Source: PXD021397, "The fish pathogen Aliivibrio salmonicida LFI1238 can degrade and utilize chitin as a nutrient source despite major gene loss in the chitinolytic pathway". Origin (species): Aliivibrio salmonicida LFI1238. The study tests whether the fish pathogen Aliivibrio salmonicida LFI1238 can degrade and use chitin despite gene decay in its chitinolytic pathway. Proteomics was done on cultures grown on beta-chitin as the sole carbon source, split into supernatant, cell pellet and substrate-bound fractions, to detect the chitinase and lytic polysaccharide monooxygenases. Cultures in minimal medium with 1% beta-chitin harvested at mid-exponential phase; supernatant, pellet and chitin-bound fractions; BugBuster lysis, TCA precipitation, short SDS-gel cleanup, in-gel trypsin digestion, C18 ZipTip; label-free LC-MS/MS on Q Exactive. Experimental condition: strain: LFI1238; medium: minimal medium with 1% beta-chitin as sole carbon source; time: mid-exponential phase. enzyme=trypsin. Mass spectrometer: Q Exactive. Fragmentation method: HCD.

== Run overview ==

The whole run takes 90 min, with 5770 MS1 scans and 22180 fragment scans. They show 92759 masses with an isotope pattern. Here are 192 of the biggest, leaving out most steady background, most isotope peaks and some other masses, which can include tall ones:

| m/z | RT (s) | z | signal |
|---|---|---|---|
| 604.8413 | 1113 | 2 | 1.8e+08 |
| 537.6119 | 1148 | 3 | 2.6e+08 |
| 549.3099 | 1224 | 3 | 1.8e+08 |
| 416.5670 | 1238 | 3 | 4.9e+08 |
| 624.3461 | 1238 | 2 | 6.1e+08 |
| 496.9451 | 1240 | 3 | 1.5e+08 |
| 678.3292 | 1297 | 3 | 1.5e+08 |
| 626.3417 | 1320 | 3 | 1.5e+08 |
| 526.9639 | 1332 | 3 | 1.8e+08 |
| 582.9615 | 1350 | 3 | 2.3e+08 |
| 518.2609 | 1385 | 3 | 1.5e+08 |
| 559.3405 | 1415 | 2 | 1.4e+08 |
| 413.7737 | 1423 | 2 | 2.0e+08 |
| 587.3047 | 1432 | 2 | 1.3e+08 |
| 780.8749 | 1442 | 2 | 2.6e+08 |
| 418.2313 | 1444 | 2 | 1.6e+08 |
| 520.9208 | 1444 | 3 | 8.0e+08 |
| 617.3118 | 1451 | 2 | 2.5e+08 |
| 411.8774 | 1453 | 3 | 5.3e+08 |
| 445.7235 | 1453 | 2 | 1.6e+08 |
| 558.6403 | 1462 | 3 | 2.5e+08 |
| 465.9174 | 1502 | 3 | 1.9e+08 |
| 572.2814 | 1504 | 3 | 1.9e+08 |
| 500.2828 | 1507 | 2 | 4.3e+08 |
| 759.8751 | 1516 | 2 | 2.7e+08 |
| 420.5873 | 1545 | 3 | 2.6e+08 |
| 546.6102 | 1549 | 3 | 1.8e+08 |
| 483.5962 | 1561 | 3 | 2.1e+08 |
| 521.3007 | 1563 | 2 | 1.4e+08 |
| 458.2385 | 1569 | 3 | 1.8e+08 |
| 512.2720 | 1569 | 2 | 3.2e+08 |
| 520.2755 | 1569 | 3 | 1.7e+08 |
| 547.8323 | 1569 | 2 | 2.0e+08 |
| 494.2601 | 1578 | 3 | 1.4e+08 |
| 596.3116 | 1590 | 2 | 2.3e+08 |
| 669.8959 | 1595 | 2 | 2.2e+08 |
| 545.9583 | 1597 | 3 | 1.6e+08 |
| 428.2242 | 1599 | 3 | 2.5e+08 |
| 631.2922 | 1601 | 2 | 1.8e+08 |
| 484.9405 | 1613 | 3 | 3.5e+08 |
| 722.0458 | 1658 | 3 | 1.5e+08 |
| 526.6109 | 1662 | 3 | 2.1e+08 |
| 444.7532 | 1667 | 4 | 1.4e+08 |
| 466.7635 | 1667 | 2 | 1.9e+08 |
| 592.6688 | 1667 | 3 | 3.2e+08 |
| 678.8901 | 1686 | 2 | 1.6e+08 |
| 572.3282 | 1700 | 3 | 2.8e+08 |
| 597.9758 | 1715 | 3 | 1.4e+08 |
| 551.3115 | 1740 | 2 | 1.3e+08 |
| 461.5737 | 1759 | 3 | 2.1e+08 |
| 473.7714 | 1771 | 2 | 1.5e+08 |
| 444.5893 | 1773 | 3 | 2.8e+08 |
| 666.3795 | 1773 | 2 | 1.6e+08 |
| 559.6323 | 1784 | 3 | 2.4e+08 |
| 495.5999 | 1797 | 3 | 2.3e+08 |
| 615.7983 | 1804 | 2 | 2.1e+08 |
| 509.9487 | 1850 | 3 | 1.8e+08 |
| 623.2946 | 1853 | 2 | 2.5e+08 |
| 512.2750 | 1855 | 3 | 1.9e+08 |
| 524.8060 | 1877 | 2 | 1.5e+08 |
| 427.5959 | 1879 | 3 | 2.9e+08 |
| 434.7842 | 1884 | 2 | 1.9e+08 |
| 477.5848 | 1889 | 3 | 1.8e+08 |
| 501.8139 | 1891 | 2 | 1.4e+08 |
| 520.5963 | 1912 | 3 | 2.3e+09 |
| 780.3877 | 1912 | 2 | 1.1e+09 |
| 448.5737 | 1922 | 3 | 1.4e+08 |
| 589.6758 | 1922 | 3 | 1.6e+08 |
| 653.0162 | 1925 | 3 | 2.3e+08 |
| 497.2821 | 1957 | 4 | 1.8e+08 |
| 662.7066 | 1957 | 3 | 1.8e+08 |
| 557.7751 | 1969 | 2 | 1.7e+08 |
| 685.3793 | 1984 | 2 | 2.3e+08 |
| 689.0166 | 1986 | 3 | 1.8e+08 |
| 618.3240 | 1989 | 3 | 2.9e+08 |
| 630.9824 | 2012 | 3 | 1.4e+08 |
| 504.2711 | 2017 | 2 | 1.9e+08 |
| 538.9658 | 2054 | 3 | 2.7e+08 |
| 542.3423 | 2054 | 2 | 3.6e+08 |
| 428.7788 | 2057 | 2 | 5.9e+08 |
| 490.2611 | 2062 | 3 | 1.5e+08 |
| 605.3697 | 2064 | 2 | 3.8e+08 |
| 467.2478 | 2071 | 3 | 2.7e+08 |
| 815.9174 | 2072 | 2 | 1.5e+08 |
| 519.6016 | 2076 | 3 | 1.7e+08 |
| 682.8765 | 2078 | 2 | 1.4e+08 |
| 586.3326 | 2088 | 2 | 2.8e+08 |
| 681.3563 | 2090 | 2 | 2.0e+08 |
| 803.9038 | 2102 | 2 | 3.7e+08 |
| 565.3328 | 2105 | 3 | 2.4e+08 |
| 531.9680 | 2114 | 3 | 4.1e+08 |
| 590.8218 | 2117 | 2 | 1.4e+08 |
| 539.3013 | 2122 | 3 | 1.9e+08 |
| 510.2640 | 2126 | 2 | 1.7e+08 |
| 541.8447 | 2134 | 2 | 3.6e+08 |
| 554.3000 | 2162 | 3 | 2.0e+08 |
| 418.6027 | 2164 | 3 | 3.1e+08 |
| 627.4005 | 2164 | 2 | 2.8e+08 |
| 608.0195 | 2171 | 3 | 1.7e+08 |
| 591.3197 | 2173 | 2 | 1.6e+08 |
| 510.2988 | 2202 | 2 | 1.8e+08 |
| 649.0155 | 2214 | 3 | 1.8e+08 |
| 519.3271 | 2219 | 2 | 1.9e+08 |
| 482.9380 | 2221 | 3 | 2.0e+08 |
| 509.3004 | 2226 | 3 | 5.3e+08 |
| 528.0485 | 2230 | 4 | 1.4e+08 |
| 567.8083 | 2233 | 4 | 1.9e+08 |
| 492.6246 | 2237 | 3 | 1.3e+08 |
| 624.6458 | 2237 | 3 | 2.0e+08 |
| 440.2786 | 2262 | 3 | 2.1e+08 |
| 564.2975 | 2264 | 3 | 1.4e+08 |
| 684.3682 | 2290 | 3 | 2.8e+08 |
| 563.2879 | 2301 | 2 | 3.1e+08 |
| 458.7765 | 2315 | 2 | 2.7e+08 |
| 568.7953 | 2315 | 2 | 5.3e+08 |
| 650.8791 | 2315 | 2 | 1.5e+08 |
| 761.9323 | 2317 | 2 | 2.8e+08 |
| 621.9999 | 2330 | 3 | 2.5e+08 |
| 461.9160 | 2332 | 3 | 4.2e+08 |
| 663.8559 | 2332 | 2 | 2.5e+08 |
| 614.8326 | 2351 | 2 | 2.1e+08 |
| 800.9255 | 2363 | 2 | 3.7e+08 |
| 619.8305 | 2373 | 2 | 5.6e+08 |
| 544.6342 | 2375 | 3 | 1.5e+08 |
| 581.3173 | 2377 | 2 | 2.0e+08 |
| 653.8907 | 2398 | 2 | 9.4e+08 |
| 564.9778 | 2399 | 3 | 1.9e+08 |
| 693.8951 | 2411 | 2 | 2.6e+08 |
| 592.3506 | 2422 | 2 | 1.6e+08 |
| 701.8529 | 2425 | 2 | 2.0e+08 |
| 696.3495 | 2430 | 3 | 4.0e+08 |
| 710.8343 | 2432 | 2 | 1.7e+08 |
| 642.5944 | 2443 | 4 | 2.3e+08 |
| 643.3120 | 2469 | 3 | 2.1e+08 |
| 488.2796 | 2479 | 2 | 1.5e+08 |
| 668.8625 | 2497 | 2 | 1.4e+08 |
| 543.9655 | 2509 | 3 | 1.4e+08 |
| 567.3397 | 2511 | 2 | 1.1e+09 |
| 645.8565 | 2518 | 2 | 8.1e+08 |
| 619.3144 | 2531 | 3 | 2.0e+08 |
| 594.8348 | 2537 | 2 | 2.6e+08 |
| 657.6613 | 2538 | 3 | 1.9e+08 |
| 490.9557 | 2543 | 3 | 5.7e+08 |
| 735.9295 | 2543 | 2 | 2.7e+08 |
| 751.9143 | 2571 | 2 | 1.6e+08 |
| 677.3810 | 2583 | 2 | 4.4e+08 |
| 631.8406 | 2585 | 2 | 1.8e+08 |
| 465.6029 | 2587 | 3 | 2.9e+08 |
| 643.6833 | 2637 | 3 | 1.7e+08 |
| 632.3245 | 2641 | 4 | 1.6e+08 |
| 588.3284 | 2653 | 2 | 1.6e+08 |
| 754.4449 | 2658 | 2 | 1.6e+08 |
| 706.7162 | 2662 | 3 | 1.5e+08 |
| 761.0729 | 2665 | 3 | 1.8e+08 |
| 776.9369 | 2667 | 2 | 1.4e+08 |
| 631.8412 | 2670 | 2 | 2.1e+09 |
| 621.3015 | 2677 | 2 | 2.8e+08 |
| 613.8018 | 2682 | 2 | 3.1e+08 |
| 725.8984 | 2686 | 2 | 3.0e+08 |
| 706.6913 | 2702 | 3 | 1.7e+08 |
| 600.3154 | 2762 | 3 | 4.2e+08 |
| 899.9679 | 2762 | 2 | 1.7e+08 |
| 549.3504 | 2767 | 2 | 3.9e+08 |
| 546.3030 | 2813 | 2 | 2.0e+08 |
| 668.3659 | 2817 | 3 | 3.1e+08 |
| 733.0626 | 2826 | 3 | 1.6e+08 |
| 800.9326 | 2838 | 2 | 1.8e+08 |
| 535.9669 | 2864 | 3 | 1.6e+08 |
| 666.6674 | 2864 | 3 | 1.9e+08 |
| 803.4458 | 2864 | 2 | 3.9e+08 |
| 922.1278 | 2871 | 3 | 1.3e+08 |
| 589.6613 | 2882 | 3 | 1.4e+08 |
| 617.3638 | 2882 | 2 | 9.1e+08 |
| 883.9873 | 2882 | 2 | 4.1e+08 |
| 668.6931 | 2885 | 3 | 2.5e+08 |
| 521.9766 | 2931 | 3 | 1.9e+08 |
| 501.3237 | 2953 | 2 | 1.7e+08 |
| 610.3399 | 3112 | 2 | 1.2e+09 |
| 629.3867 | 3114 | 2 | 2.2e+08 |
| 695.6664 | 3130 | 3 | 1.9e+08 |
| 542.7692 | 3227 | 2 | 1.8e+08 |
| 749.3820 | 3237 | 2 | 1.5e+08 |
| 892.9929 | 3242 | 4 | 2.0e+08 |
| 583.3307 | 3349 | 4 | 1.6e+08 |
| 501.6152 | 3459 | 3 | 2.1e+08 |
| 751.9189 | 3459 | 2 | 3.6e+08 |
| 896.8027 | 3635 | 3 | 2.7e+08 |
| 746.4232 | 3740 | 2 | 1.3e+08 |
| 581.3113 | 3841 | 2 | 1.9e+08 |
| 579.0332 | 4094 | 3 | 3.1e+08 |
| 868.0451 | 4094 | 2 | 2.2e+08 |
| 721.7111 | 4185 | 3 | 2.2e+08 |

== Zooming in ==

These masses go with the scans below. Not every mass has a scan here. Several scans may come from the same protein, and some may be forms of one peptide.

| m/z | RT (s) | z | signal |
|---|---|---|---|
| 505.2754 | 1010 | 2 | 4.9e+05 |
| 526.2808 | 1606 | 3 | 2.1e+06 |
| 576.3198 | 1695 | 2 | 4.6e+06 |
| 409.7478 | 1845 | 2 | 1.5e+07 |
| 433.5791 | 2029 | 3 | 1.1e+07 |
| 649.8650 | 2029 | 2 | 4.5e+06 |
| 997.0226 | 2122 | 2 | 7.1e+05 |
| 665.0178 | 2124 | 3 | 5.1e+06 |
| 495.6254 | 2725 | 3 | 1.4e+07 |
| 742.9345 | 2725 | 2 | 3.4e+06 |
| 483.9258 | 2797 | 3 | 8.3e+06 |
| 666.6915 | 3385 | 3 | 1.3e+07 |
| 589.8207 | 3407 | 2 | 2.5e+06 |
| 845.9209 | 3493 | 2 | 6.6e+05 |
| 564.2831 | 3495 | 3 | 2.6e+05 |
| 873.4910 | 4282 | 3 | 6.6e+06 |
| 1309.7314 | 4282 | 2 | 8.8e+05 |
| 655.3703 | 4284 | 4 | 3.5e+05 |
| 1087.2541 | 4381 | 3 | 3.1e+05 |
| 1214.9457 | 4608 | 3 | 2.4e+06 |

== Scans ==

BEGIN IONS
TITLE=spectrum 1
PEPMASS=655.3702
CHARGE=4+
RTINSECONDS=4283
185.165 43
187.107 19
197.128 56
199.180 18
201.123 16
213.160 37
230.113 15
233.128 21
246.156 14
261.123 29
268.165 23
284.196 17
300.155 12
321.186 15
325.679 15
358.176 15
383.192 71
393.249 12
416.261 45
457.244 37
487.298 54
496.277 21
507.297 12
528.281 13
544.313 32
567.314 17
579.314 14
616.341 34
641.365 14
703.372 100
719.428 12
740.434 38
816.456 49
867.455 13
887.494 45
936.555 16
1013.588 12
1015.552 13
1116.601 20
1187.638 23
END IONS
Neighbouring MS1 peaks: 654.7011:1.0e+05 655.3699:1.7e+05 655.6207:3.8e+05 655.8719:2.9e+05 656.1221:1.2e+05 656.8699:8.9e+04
Best match: VIAPYPVPVPVADIATQALSEAGLAR, secure
Peak labels: 185.165 = a2, 197.128 = PV internal, 201.123 = LS internal, 213.160 = b2, 230.113 = TQ internal, 233.128 = PY-CO internal, 246.156 = y2, 261.123 = PY internal, 268.165 = PVA internal, 284.196 = b3, 300.155 = ADI internal, 358.176 = PYP internal, 383.192 = PVAD internal, 393.249 = PVPV internal, 416.261 = y4, 457.244 = PYPV internal, 487.298 = y5, 496.277 = PVADI internal, 544.313 = b5, 567.314 = PVADIA internal, 579.314 = PVPVAD internal, 616.341 = y6, 641.365 = b6, 703.372 = y7, 740.434 = b7, 816.456 = y8, 887.494 = y9, 936.555 = b9, 1015.552 = y10, 1116.601 = y11, 1187.638 = y12

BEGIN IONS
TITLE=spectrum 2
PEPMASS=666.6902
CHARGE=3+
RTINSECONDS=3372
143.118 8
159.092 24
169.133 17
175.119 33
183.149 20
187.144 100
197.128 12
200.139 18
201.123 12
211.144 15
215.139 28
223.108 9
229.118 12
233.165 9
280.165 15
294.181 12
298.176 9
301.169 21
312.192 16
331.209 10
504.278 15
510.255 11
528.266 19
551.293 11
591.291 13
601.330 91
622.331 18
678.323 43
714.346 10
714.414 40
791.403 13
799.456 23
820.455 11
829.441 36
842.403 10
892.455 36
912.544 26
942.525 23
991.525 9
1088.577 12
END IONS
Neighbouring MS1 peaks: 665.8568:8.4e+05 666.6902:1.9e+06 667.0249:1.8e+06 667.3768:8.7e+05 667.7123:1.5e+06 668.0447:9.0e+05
Best match: TIPLTSEWQLDLPSIER, secure
Peak labels: 159.092 = immonium W, 175.119 = y1, 183.149 = IP-CO internal, 187.144 = a2, 197.128 = b2-H2O, 201.123 = SI internal, 211.144 = IP internal, 215.139 = b2, 229.118 = LD internal, 280.165 = LPS-H2O internal, 294.181 = b3-H2O, 298.176 = LPS internal, 301.169 = y5^2, 312.192 = b3, 504.278 = y4, 528.266 = PLTSE internal, 601.330 = y5, 714.346 = PLTSEW internal, 714.414 = y6, 829.441 = y7, 942.525 = y8

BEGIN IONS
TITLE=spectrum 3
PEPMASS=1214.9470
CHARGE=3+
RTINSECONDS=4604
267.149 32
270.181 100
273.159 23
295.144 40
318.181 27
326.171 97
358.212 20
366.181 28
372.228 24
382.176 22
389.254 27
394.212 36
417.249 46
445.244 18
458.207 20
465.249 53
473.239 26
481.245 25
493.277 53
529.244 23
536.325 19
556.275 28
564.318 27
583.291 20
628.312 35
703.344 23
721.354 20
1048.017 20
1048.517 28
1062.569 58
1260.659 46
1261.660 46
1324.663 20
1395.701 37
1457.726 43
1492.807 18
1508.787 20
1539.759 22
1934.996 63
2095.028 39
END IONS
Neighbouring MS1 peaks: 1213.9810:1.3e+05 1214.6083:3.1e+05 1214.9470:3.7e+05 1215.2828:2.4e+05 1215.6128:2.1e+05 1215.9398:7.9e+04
Best match: no reliable match

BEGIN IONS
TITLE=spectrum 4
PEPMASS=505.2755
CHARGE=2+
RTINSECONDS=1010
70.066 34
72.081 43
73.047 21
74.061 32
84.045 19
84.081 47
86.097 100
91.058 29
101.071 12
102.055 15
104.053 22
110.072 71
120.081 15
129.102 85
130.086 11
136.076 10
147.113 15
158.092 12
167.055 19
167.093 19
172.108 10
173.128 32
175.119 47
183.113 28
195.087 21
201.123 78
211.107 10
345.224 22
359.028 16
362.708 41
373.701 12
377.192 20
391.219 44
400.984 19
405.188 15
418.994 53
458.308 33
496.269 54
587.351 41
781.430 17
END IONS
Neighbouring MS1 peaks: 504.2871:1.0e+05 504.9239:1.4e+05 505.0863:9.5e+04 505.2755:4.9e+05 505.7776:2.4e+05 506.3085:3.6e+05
Best match: EVGHELGLR, secure
Peak labels: 72.081 = immonium V, 84.045 = immonium E-H2O, 86.097 = immonium L/I, 102.055 = a1, 110.072 = immonium H, 158.092 = y1-NH3, 167.093 = GH-CO internal, 175.119 = y1, 195.087 = GH internal, 201.123 = a2, 211.107 = b2-H2O, 345.224 = y3, 362.708 = y6^2, 391.219 = y7^2, 405.188 = b4-H2O, 458.308 = y4, 496.269 = precursor-H2O^2, 587.351 = y5, 781.430 = y7

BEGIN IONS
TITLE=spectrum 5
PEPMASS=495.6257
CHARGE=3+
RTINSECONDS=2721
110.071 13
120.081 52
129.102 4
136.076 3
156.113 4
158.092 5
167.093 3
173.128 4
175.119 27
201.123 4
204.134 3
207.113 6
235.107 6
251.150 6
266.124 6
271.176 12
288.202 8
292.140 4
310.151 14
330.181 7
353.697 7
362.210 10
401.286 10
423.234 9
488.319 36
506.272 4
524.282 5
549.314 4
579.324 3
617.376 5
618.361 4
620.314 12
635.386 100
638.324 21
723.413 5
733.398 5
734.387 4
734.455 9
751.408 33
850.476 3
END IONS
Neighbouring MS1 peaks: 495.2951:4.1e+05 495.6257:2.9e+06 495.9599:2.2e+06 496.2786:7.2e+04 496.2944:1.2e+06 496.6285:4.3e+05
Best match: ATHLTNLVFSILR, secure
Peak labels: 110.071 = immonium H, 120.081 = immonium F, 158.092 = y1-NH3, 173.128 = SI-CO internal, 175.119 = y1, 201.123 = SI internal, 207.113 = FS-CO internal, 235.107 = FS internal, 251.150 = HL internal, 271.176 = y2-NH3, 288.202 = y2, 292.140 = b3-H2O, 310.151 = b3, 401.286 = y3, 423.234 = b4, 488.319 = y4, 506.272 = b5-H2O, 524.282 = b5, 617.376 = y5-H2O, 618.361 = y5-NH3, 620.314 = b6-H2O, 635.386 = y5, 638.324 = b6, 723.413 = a7, 733.398 = b7-H2O, 734.387 = b7-NH3, 734.455 = y6, 751.408 = b7, 850.476 = b8

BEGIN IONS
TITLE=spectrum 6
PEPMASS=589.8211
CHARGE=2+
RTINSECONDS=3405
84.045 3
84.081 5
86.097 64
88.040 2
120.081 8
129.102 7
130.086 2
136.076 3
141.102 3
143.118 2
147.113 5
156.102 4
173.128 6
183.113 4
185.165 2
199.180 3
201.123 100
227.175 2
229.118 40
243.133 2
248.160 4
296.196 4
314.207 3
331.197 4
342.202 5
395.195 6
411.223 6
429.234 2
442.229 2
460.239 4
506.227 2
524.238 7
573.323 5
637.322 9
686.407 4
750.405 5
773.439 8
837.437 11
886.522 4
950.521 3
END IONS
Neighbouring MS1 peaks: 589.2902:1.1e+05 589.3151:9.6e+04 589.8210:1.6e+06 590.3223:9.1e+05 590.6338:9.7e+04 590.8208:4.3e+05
Best match: DILSLLEM[+15.9949]TK, secure
Peak labels: 84.045 = immonium E-H2O, 84.081 = immonium K-NH3, 86.097 = immonium L/I, 88.040 = a1, 129.102 = y1-H2O, 130.086 = y1-NH3, 147.113 = y1, 199.180 = IL-CO internal, 201.123 = a2, 227.175 = IL internal, 229.118 = b2, 243.133 = LE internal, 248.160 = y2, 314.207 = a3, 331.197 = y3-CH4SO, 342.202 = b3, 395.195 = y3, 411.223 = b4-H2O, 429.234 = b4, 460.239 = y4-CH4SO, 506.227 = y4-H2O, 524.238 = y4, 573.323 = y5-CH4SO, 637.322 = y5, 686.407 = y6-CH4SO, 750.405 = y6, 773.439 = y7-CH4SO, 837.437 = y7, 886.522 = y8-CH4SO, 950.521 = y8

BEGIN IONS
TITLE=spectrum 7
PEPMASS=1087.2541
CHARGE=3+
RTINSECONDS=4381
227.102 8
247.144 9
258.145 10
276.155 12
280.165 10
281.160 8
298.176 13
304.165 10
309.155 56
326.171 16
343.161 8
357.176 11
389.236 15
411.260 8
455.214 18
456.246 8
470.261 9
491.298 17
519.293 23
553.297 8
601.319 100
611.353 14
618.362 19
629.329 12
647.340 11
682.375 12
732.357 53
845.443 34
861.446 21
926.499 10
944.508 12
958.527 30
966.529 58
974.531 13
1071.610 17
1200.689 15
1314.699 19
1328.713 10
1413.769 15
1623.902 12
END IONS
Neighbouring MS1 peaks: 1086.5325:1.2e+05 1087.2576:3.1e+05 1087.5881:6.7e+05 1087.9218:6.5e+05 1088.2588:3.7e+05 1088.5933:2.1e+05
Best match: FVGLTEPSIIAAEPPNPIVNELIIMPDIEK, secure
Peak labels: 227.102 = EP internal, 247.144 = b2, 258.145 = y2-H2O, 276.155 = y2, 280.165 = PSI-H2O internal, 298.176 = PSI internal, 304.165 = b3, 309.155 = PPN internal, 326.171 = PDI internal, 343.161 = VNE internal, 357.176 = NEL internal, 389.236 = y3, 411.260 = PSII internal, 455.214 = PDIE internal, 456.246 = IVNE internal, 470.261 = NELI internal, 519.293 = PPNPI internal, 553.297 = PIVNE internal, 601.319 = y5, 618.362 = PPNPIV internal, 629.329 = b6-H2O, 647.340 = b6, 732.357 = y6, 845.443 = y7, 926.499 = b9-H2O, 944.508 = b9, 958.527 = y8, 966.529 = y17^2, 1071.610 = y9, 1314.699 = y11, 1328.713 = b13, 1413.769 = y12, 1623.902 = y14

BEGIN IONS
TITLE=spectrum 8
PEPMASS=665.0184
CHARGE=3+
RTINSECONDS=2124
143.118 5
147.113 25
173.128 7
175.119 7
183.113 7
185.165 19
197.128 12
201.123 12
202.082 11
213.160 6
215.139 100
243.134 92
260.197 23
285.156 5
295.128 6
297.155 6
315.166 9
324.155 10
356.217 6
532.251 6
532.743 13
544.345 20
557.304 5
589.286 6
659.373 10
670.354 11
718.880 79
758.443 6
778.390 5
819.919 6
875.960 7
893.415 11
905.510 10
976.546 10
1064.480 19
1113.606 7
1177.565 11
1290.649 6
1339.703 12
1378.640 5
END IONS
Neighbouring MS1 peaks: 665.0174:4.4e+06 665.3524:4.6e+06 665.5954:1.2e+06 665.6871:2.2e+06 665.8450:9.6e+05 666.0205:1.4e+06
Best match: LELSNPPEHAFVDGNIIK, secure
Peak labels: 147.113 = y1, 173.128 = LS-CO internal, 183.113 = LS-H2O internal, 201.123 = LS internal, 202.082 = SN internal, 215.139 = a2, 243.134 = b2, 260.197 = y2, 285.156 = GNI internal, 297.155 = LSN-H2O internal, 315.166 = LSN internal, 324.155 = PPE internal, 356.217 = b3, 532.251 = PPEHA internal, 544.345 = y5, 659.373 = y6, 670.354 = y12^2, 718.880 = y13^2, 758.443 = y7, 875.960 = y16^2, 905.510 = y8, 976.546 = y9, 1113.606 = y10, 1339.703 = y12

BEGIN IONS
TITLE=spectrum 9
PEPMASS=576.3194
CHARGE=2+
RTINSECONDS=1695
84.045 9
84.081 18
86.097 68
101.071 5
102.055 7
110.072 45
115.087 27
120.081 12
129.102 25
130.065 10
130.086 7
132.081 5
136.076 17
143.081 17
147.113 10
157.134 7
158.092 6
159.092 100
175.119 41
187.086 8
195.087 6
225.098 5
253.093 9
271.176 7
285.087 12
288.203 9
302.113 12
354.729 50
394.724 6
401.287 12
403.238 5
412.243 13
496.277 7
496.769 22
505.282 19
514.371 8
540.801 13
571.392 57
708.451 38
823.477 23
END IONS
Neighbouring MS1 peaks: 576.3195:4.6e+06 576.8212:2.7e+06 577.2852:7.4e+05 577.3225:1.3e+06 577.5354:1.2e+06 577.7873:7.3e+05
Best match: AAWDHGIILR, secure
Peak labels: 86.097 = immonium L/I, 110.072 = immonium H, 115.087 = a2, 143.081 = b2, 158.092 = y1-NH3, 159.092 = immonium W, 175.119 = y1, 195.087 = HG internal, 225.098 = DH-CO internal, 253.093 = DH internal, 271.176 = y2-NH3, 288.203 = y2, 302.113 = WD internal, 354.729 = y6^2, 401.287 = y3, 403.238 = y7-H2O^2, 412.243 = y7^2, 496.277 = y8-H2O^2, 496.769 = y8-NH3^2, 505.282 = y8^2, 514.371 = y4, 540.801 = y9^2, 571.392 = y5, 708.451 = y6, 823.477 = y7

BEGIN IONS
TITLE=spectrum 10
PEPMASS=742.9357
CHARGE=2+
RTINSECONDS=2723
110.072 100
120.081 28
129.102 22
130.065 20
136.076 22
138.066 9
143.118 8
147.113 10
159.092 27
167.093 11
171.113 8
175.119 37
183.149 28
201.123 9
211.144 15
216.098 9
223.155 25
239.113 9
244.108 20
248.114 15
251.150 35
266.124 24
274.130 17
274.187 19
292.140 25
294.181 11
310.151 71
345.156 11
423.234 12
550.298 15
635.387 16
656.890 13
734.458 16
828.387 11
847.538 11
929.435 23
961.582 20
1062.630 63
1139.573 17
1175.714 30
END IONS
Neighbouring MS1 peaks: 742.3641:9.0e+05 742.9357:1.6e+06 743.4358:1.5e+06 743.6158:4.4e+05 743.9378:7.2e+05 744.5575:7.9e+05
Same neutral mass as scan 5, in a different charge state and at about the same time. Recurring here: that scan's b3, b4, y1, y5 and y6.
Best match: ATHLTNLVFSILR, secure
Peak labels: 110.072 = immonium H, 120.081 = immonium F, 175.119 = y1, 201.123 = SI internal, 216.098 = TN internal, 223.155 = HL-CO internal, 239.113 = TH internal, 251.150 = HL internal, 292.140 = b3-H2O, 310.151 = b3, 423.234 = b4, 635.387 = y5, 656.890 = y11^2, 734.458 = y6, 847.538 = y7, 961.582 = y8, 1062.630 = y9, 1175.714 = y10
Apparently also in the isolation window: WGTPLTYDFEVR (2+, m/z 742.37): 244.108 = b2, 274.187 = y2, 345.156 = b3, 550.298 = y4, 828.387 = y6, 929.435 = y7, 1139.573 = y9

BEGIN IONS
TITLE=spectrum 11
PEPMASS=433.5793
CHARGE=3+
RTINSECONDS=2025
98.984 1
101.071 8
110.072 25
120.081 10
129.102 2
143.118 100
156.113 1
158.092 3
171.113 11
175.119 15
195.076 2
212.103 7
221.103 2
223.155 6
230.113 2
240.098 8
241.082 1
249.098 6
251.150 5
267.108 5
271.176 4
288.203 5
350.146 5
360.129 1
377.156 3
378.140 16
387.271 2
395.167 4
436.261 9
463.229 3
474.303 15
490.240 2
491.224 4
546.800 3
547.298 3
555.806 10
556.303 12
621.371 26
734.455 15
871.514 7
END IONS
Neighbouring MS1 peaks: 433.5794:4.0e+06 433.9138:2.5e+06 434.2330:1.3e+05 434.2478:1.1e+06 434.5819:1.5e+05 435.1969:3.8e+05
Best match: GIQEHLFSVLR, secure
Peak labels: 101.071 = immonium Q, 110.072 = immonium H, 120.081 = immonium F, 143.118 = a2, 158.092 = y1-NH3, 171.113 = b2, 175.119 = y1, 223.155 = HL-CO internal, 249.098 = EH-H2O internal, 251.150 = HL internal, 267.108 = EH internal, 271.176 = a3, 288.203 = y2, 377.156 = QEH-H2O internal, 387.271 = y3, 395.167 = QEH internal, 436.261 = y7^2, 474.303 = y4, 555.806 = y9-H2O^2, 556.303 = y9-NH3^2, 621.371 = y5, 734.455 = y6, 871.514 = y7

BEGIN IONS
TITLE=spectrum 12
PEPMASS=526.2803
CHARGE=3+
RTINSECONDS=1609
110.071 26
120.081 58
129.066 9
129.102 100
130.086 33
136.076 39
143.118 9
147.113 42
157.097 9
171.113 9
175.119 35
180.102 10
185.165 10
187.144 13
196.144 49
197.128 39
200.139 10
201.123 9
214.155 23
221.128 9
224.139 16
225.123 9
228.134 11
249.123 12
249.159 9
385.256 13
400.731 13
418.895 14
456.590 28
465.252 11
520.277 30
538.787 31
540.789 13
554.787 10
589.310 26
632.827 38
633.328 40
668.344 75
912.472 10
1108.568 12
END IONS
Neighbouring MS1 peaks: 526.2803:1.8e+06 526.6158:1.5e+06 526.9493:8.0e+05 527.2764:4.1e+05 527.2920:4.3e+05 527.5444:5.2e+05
Best match: no reliable match

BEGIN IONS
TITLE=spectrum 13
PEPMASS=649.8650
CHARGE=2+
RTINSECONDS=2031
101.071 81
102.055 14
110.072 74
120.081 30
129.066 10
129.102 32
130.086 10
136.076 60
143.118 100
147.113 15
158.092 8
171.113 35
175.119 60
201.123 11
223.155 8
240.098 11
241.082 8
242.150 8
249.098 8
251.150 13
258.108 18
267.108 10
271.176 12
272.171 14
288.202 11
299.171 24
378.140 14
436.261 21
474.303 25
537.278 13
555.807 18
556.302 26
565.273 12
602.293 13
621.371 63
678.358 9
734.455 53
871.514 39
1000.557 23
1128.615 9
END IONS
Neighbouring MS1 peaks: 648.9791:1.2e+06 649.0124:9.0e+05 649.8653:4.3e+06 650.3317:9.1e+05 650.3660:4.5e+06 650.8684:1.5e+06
The same neutral mass as scan 11, in a different charge state and at about the same time. Recurring here: scan 11's b2, y1, y2, y4, y5, y6, y7 and y7^2.
Best match: GIQEHLFSVLR, secure
Peak labels: 101.071 = immonium Q, 102.055 = immonium E, 110.072 = immonium H, 120.081 = immonium F, 143.118 = a2, 158.092 = y1-NH3, 171.113 = b2, 175.119 = y1, 223.155 = HL-CO internal, 240.098 = QE-H2O internal, 242.150 = IQ internal, 249.098 = EH-H2O internal, 251.150 = HL internal, 258.108 = QE internal, 267.108 = EH internal, 271.176 = a3, 288.202 = y2, 299.171 = b3, 436.261 = y7^2, 474.303 = y4, 537.278 = a5, 555.807 = y9-H2O^2, 556.302 = y9-NH3^2, 565.273 = b5, 621.371 = y5, 678.358 = b6, 734.455 = y6, 871.514 = y7, 1000.557 = y8, 1128.615 = y9

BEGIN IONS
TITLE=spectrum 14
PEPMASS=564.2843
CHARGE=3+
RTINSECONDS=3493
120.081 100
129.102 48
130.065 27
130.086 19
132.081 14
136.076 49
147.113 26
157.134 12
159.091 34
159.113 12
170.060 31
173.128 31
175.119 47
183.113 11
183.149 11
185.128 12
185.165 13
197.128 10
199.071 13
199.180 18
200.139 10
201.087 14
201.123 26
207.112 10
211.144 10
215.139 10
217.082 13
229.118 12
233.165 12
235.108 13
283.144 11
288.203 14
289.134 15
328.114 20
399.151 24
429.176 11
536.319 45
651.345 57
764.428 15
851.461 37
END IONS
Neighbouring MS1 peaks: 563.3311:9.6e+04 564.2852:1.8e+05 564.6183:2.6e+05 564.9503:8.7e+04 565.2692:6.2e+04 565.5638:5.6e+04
Best match: ESEAYFLSIDTFIR, secure
Peak labels: 120.081 = immonium F, 136.076 = immonium Y, 173.128 = LS-CO internal, 175.119 = y1, 183.113 = LS-H2O internal, 199.071 = b2-H2O, 201.087 = EA internal, 201.123 = LS internal, 207.112 = AY-CO internal, 217.082 = b2, 229.118 = ID internal, 235.108 = AY internal, 288.203 = y2, 328.114 = b3-H2O, 399.151 = b4-H2O, 536.319 = y4, 651.345 = y5, 764.428 = y6, 851.461 = y7

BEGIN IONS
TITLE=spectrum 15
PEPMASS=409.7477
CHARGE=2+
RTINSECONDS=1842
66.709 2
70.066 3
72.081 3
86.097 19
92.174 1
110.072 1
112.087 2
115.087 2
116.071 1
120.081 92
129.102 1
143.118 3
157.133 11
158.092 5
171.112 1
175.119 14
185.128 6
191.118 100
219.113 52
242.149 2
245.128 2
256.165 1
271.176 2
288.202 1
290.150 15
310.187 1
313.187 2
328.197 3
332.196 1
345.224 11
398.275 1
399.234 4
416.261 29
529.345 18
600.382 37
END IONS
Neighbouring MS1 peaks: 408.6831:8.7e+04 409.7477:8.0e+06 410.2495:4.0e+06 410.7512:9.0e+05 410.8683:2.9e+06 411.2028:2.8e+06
Best match: AFALAGLR, secure
Peak labels: 86.097 = immonium L/I, 112.087 = immonium R-NH3, 120.081 = immonium F, 143.118 = GL-CO internal, 157.133 = AL-CO internal, 158.092 = y1-NH3, 171.112 = GL internal, 175.119 = y1, 185.128 = AL internal, 191.118 = a2, 219.113 = b2, 242.149 = LAG internal, 256.165 = ALA internal, 271.176 = y2-NH3, 288.202 = y2, 290.150 = b3, 313.187 = ALAG internal, 328.197 = y3-NH3, 332.196 = FAL internal, 345.224 = y3, 399.234 = y4-NH3, 416.261 = y4, 529.345 = y5, 600.382 = y6

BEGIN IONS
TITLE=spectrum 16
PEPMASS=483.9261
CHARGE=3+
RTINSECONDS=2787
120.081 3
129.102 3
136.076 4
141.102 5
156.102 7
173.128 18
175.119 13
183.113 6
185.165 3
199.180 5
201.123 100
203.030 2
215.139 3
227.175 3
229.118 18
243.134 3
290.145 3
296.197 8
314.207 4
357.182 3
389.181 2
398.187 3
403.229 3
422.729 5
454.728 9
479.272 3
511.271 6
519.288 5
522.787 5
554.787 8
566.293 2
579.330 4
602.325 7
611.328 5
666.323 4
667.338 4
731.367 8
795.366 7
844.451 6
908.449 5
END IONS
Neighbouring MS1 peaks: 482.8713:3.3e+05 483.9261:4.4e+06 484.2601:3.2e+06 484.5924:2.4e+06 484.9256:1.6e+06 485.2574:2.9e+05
Relative to scan 6, this peptide measures about 271.13 Da heavier. The peaks in common include that scan's b2. Moved by the same mass: that scan's y2 to 519.288 (y4 here), y3 to 666.323 (y5 here), y4 to 795.366 (y6 here), y5 to 908.449 (y7 here).
Best match: DILSLLEM[+15.9949]TKDR, secure
Peak labels: 175.119 = y1, 199.180 = IL-CO internal, 201.123 = a2, 215.139 = LE-CO internal, 227.175 = IL internal, 229.118 = b2, 243.134 = LE internal, 290.145 = y2, 314.207 = a3, 389.181 = y6-H2O^2, 398.187 = y6^2, 422.729 = y7-CH4SO^2, 454.728 = y7^2, 479.272 = y8-CH4SO^2, 511.271 = y8^2, 519.288 = y4, 522.787 = y9-CH4SO^2, 554.787 = y9^2, 579.330 = y10-CH4SO^2, 602.325 = y10-H2O^2, 611.328 = y10^2, 666.323 = y5, 731.367 = y6-CH4SO, 795.366 = y6, 844.451 = y7-CH4SO, 908.449 = y7

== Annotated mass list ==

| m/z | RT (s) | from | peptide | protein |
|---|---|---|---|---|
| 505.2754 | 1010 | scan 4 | EVGHELGLR | Pyrimidine/purine nucleotide 5'-monophosphate nucleosidase (B6EGG4) |
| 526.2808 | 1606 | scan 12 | unknown | - |
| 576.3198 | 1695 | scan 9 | AAWDHGIILR | hisC |
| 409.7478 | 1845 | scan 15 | AFALAGLR | hisC |
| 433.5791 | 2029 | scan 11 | GIQEHLFSVLR | Pyrimidine/purine nucleotide 5'-monophosphate nucleosidase (B6EGG4) |
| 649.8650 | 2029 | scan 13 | GIQEHLFSVLR | Pyrimidine/purine nucleotide 5'-monophosphate nucleosidase (B6EGG4) |
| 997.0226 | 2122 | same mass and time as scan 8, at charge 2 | LELSNPPEHAFVDGNIIK | Pyrimidine/purine nucleotide 5'-monophosphate nucleosidase (B6EGG4) |
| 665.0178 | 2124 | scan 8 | LELSNPPEHAFVDGNIIK | Pyrimidine/purine nucleotide 5'-monophosphate nucleosidase (B6EGG4) |
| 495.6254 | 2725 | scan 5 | ATHLTNLVFSILR | Pyrimidine/purine nucleotide 5'-monophosphate nucleosidase (B6EGG4) |
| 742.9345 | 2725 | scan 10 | ATHLTNLVFSILR | Pyrimidine/purine nucleotide 5'-monophosphate nucleosidase (B6EGG4) |
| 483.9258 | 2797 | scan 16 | DILSLLEM[+15.9949]TKDR | hisC |
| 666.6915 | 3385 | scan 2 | TIPLTSEWQLDLPSIER | hisC |
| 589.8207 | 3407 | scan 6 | DILSLLEM[+15.9949]TK | hisC |
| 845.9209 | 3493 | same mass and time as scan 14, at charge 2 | ESEAYFLSIDTFIR | Pyrimidine/purine nucleotide 5'-monophosphate nucleosidase (B6EGG4) |
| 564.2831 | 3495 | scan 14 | ESEAYFLSIDTFIR | Pyrimidine/purine nucleotide 5'-monophosphate nucleosidase (B6EGG4) |
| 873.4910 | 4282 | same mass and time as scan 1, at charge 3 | VIAPYPVPVPVADIATQALSEAGLAR | hisC |
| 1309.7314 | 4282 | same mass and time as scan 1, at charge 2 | VIAPYPVPVPVADIATQALSEAGLAR | hisC |
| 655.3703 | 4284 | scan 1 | VIAPYPVPVPVADIATQALSEAGLAR | hisC |
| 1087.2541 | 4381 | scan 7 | FVGLTEPSIIAAEPPNPIVNELIIMPDIEK | Pyrimidine/purine nucleotide 5'-monophosphate nucleosidase (B6EGG4) |
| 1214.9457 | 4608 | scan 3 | unknown | - |

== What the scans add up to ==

- Scans 1, 2, 6, 9, 15 and 16: 6 peptides of Histidinol-phosphate aminotransferase (hisC, B6EJ89). These scans cover residues 121-137, 162-173, 210-217, 234-259 and 307-316 of its 346 residues.
- Scans 4, 5, 7, 8, 10, 11, 13 and 14: 6 peptides of Pyrimidine/purine nucleotide 5'-monophosphate nucleosidase (VSAL_I0695, B6EGG4). These scans cover residues 74-102, 122-134, 166-174, 208-237 and 288-301 of its 452 residues.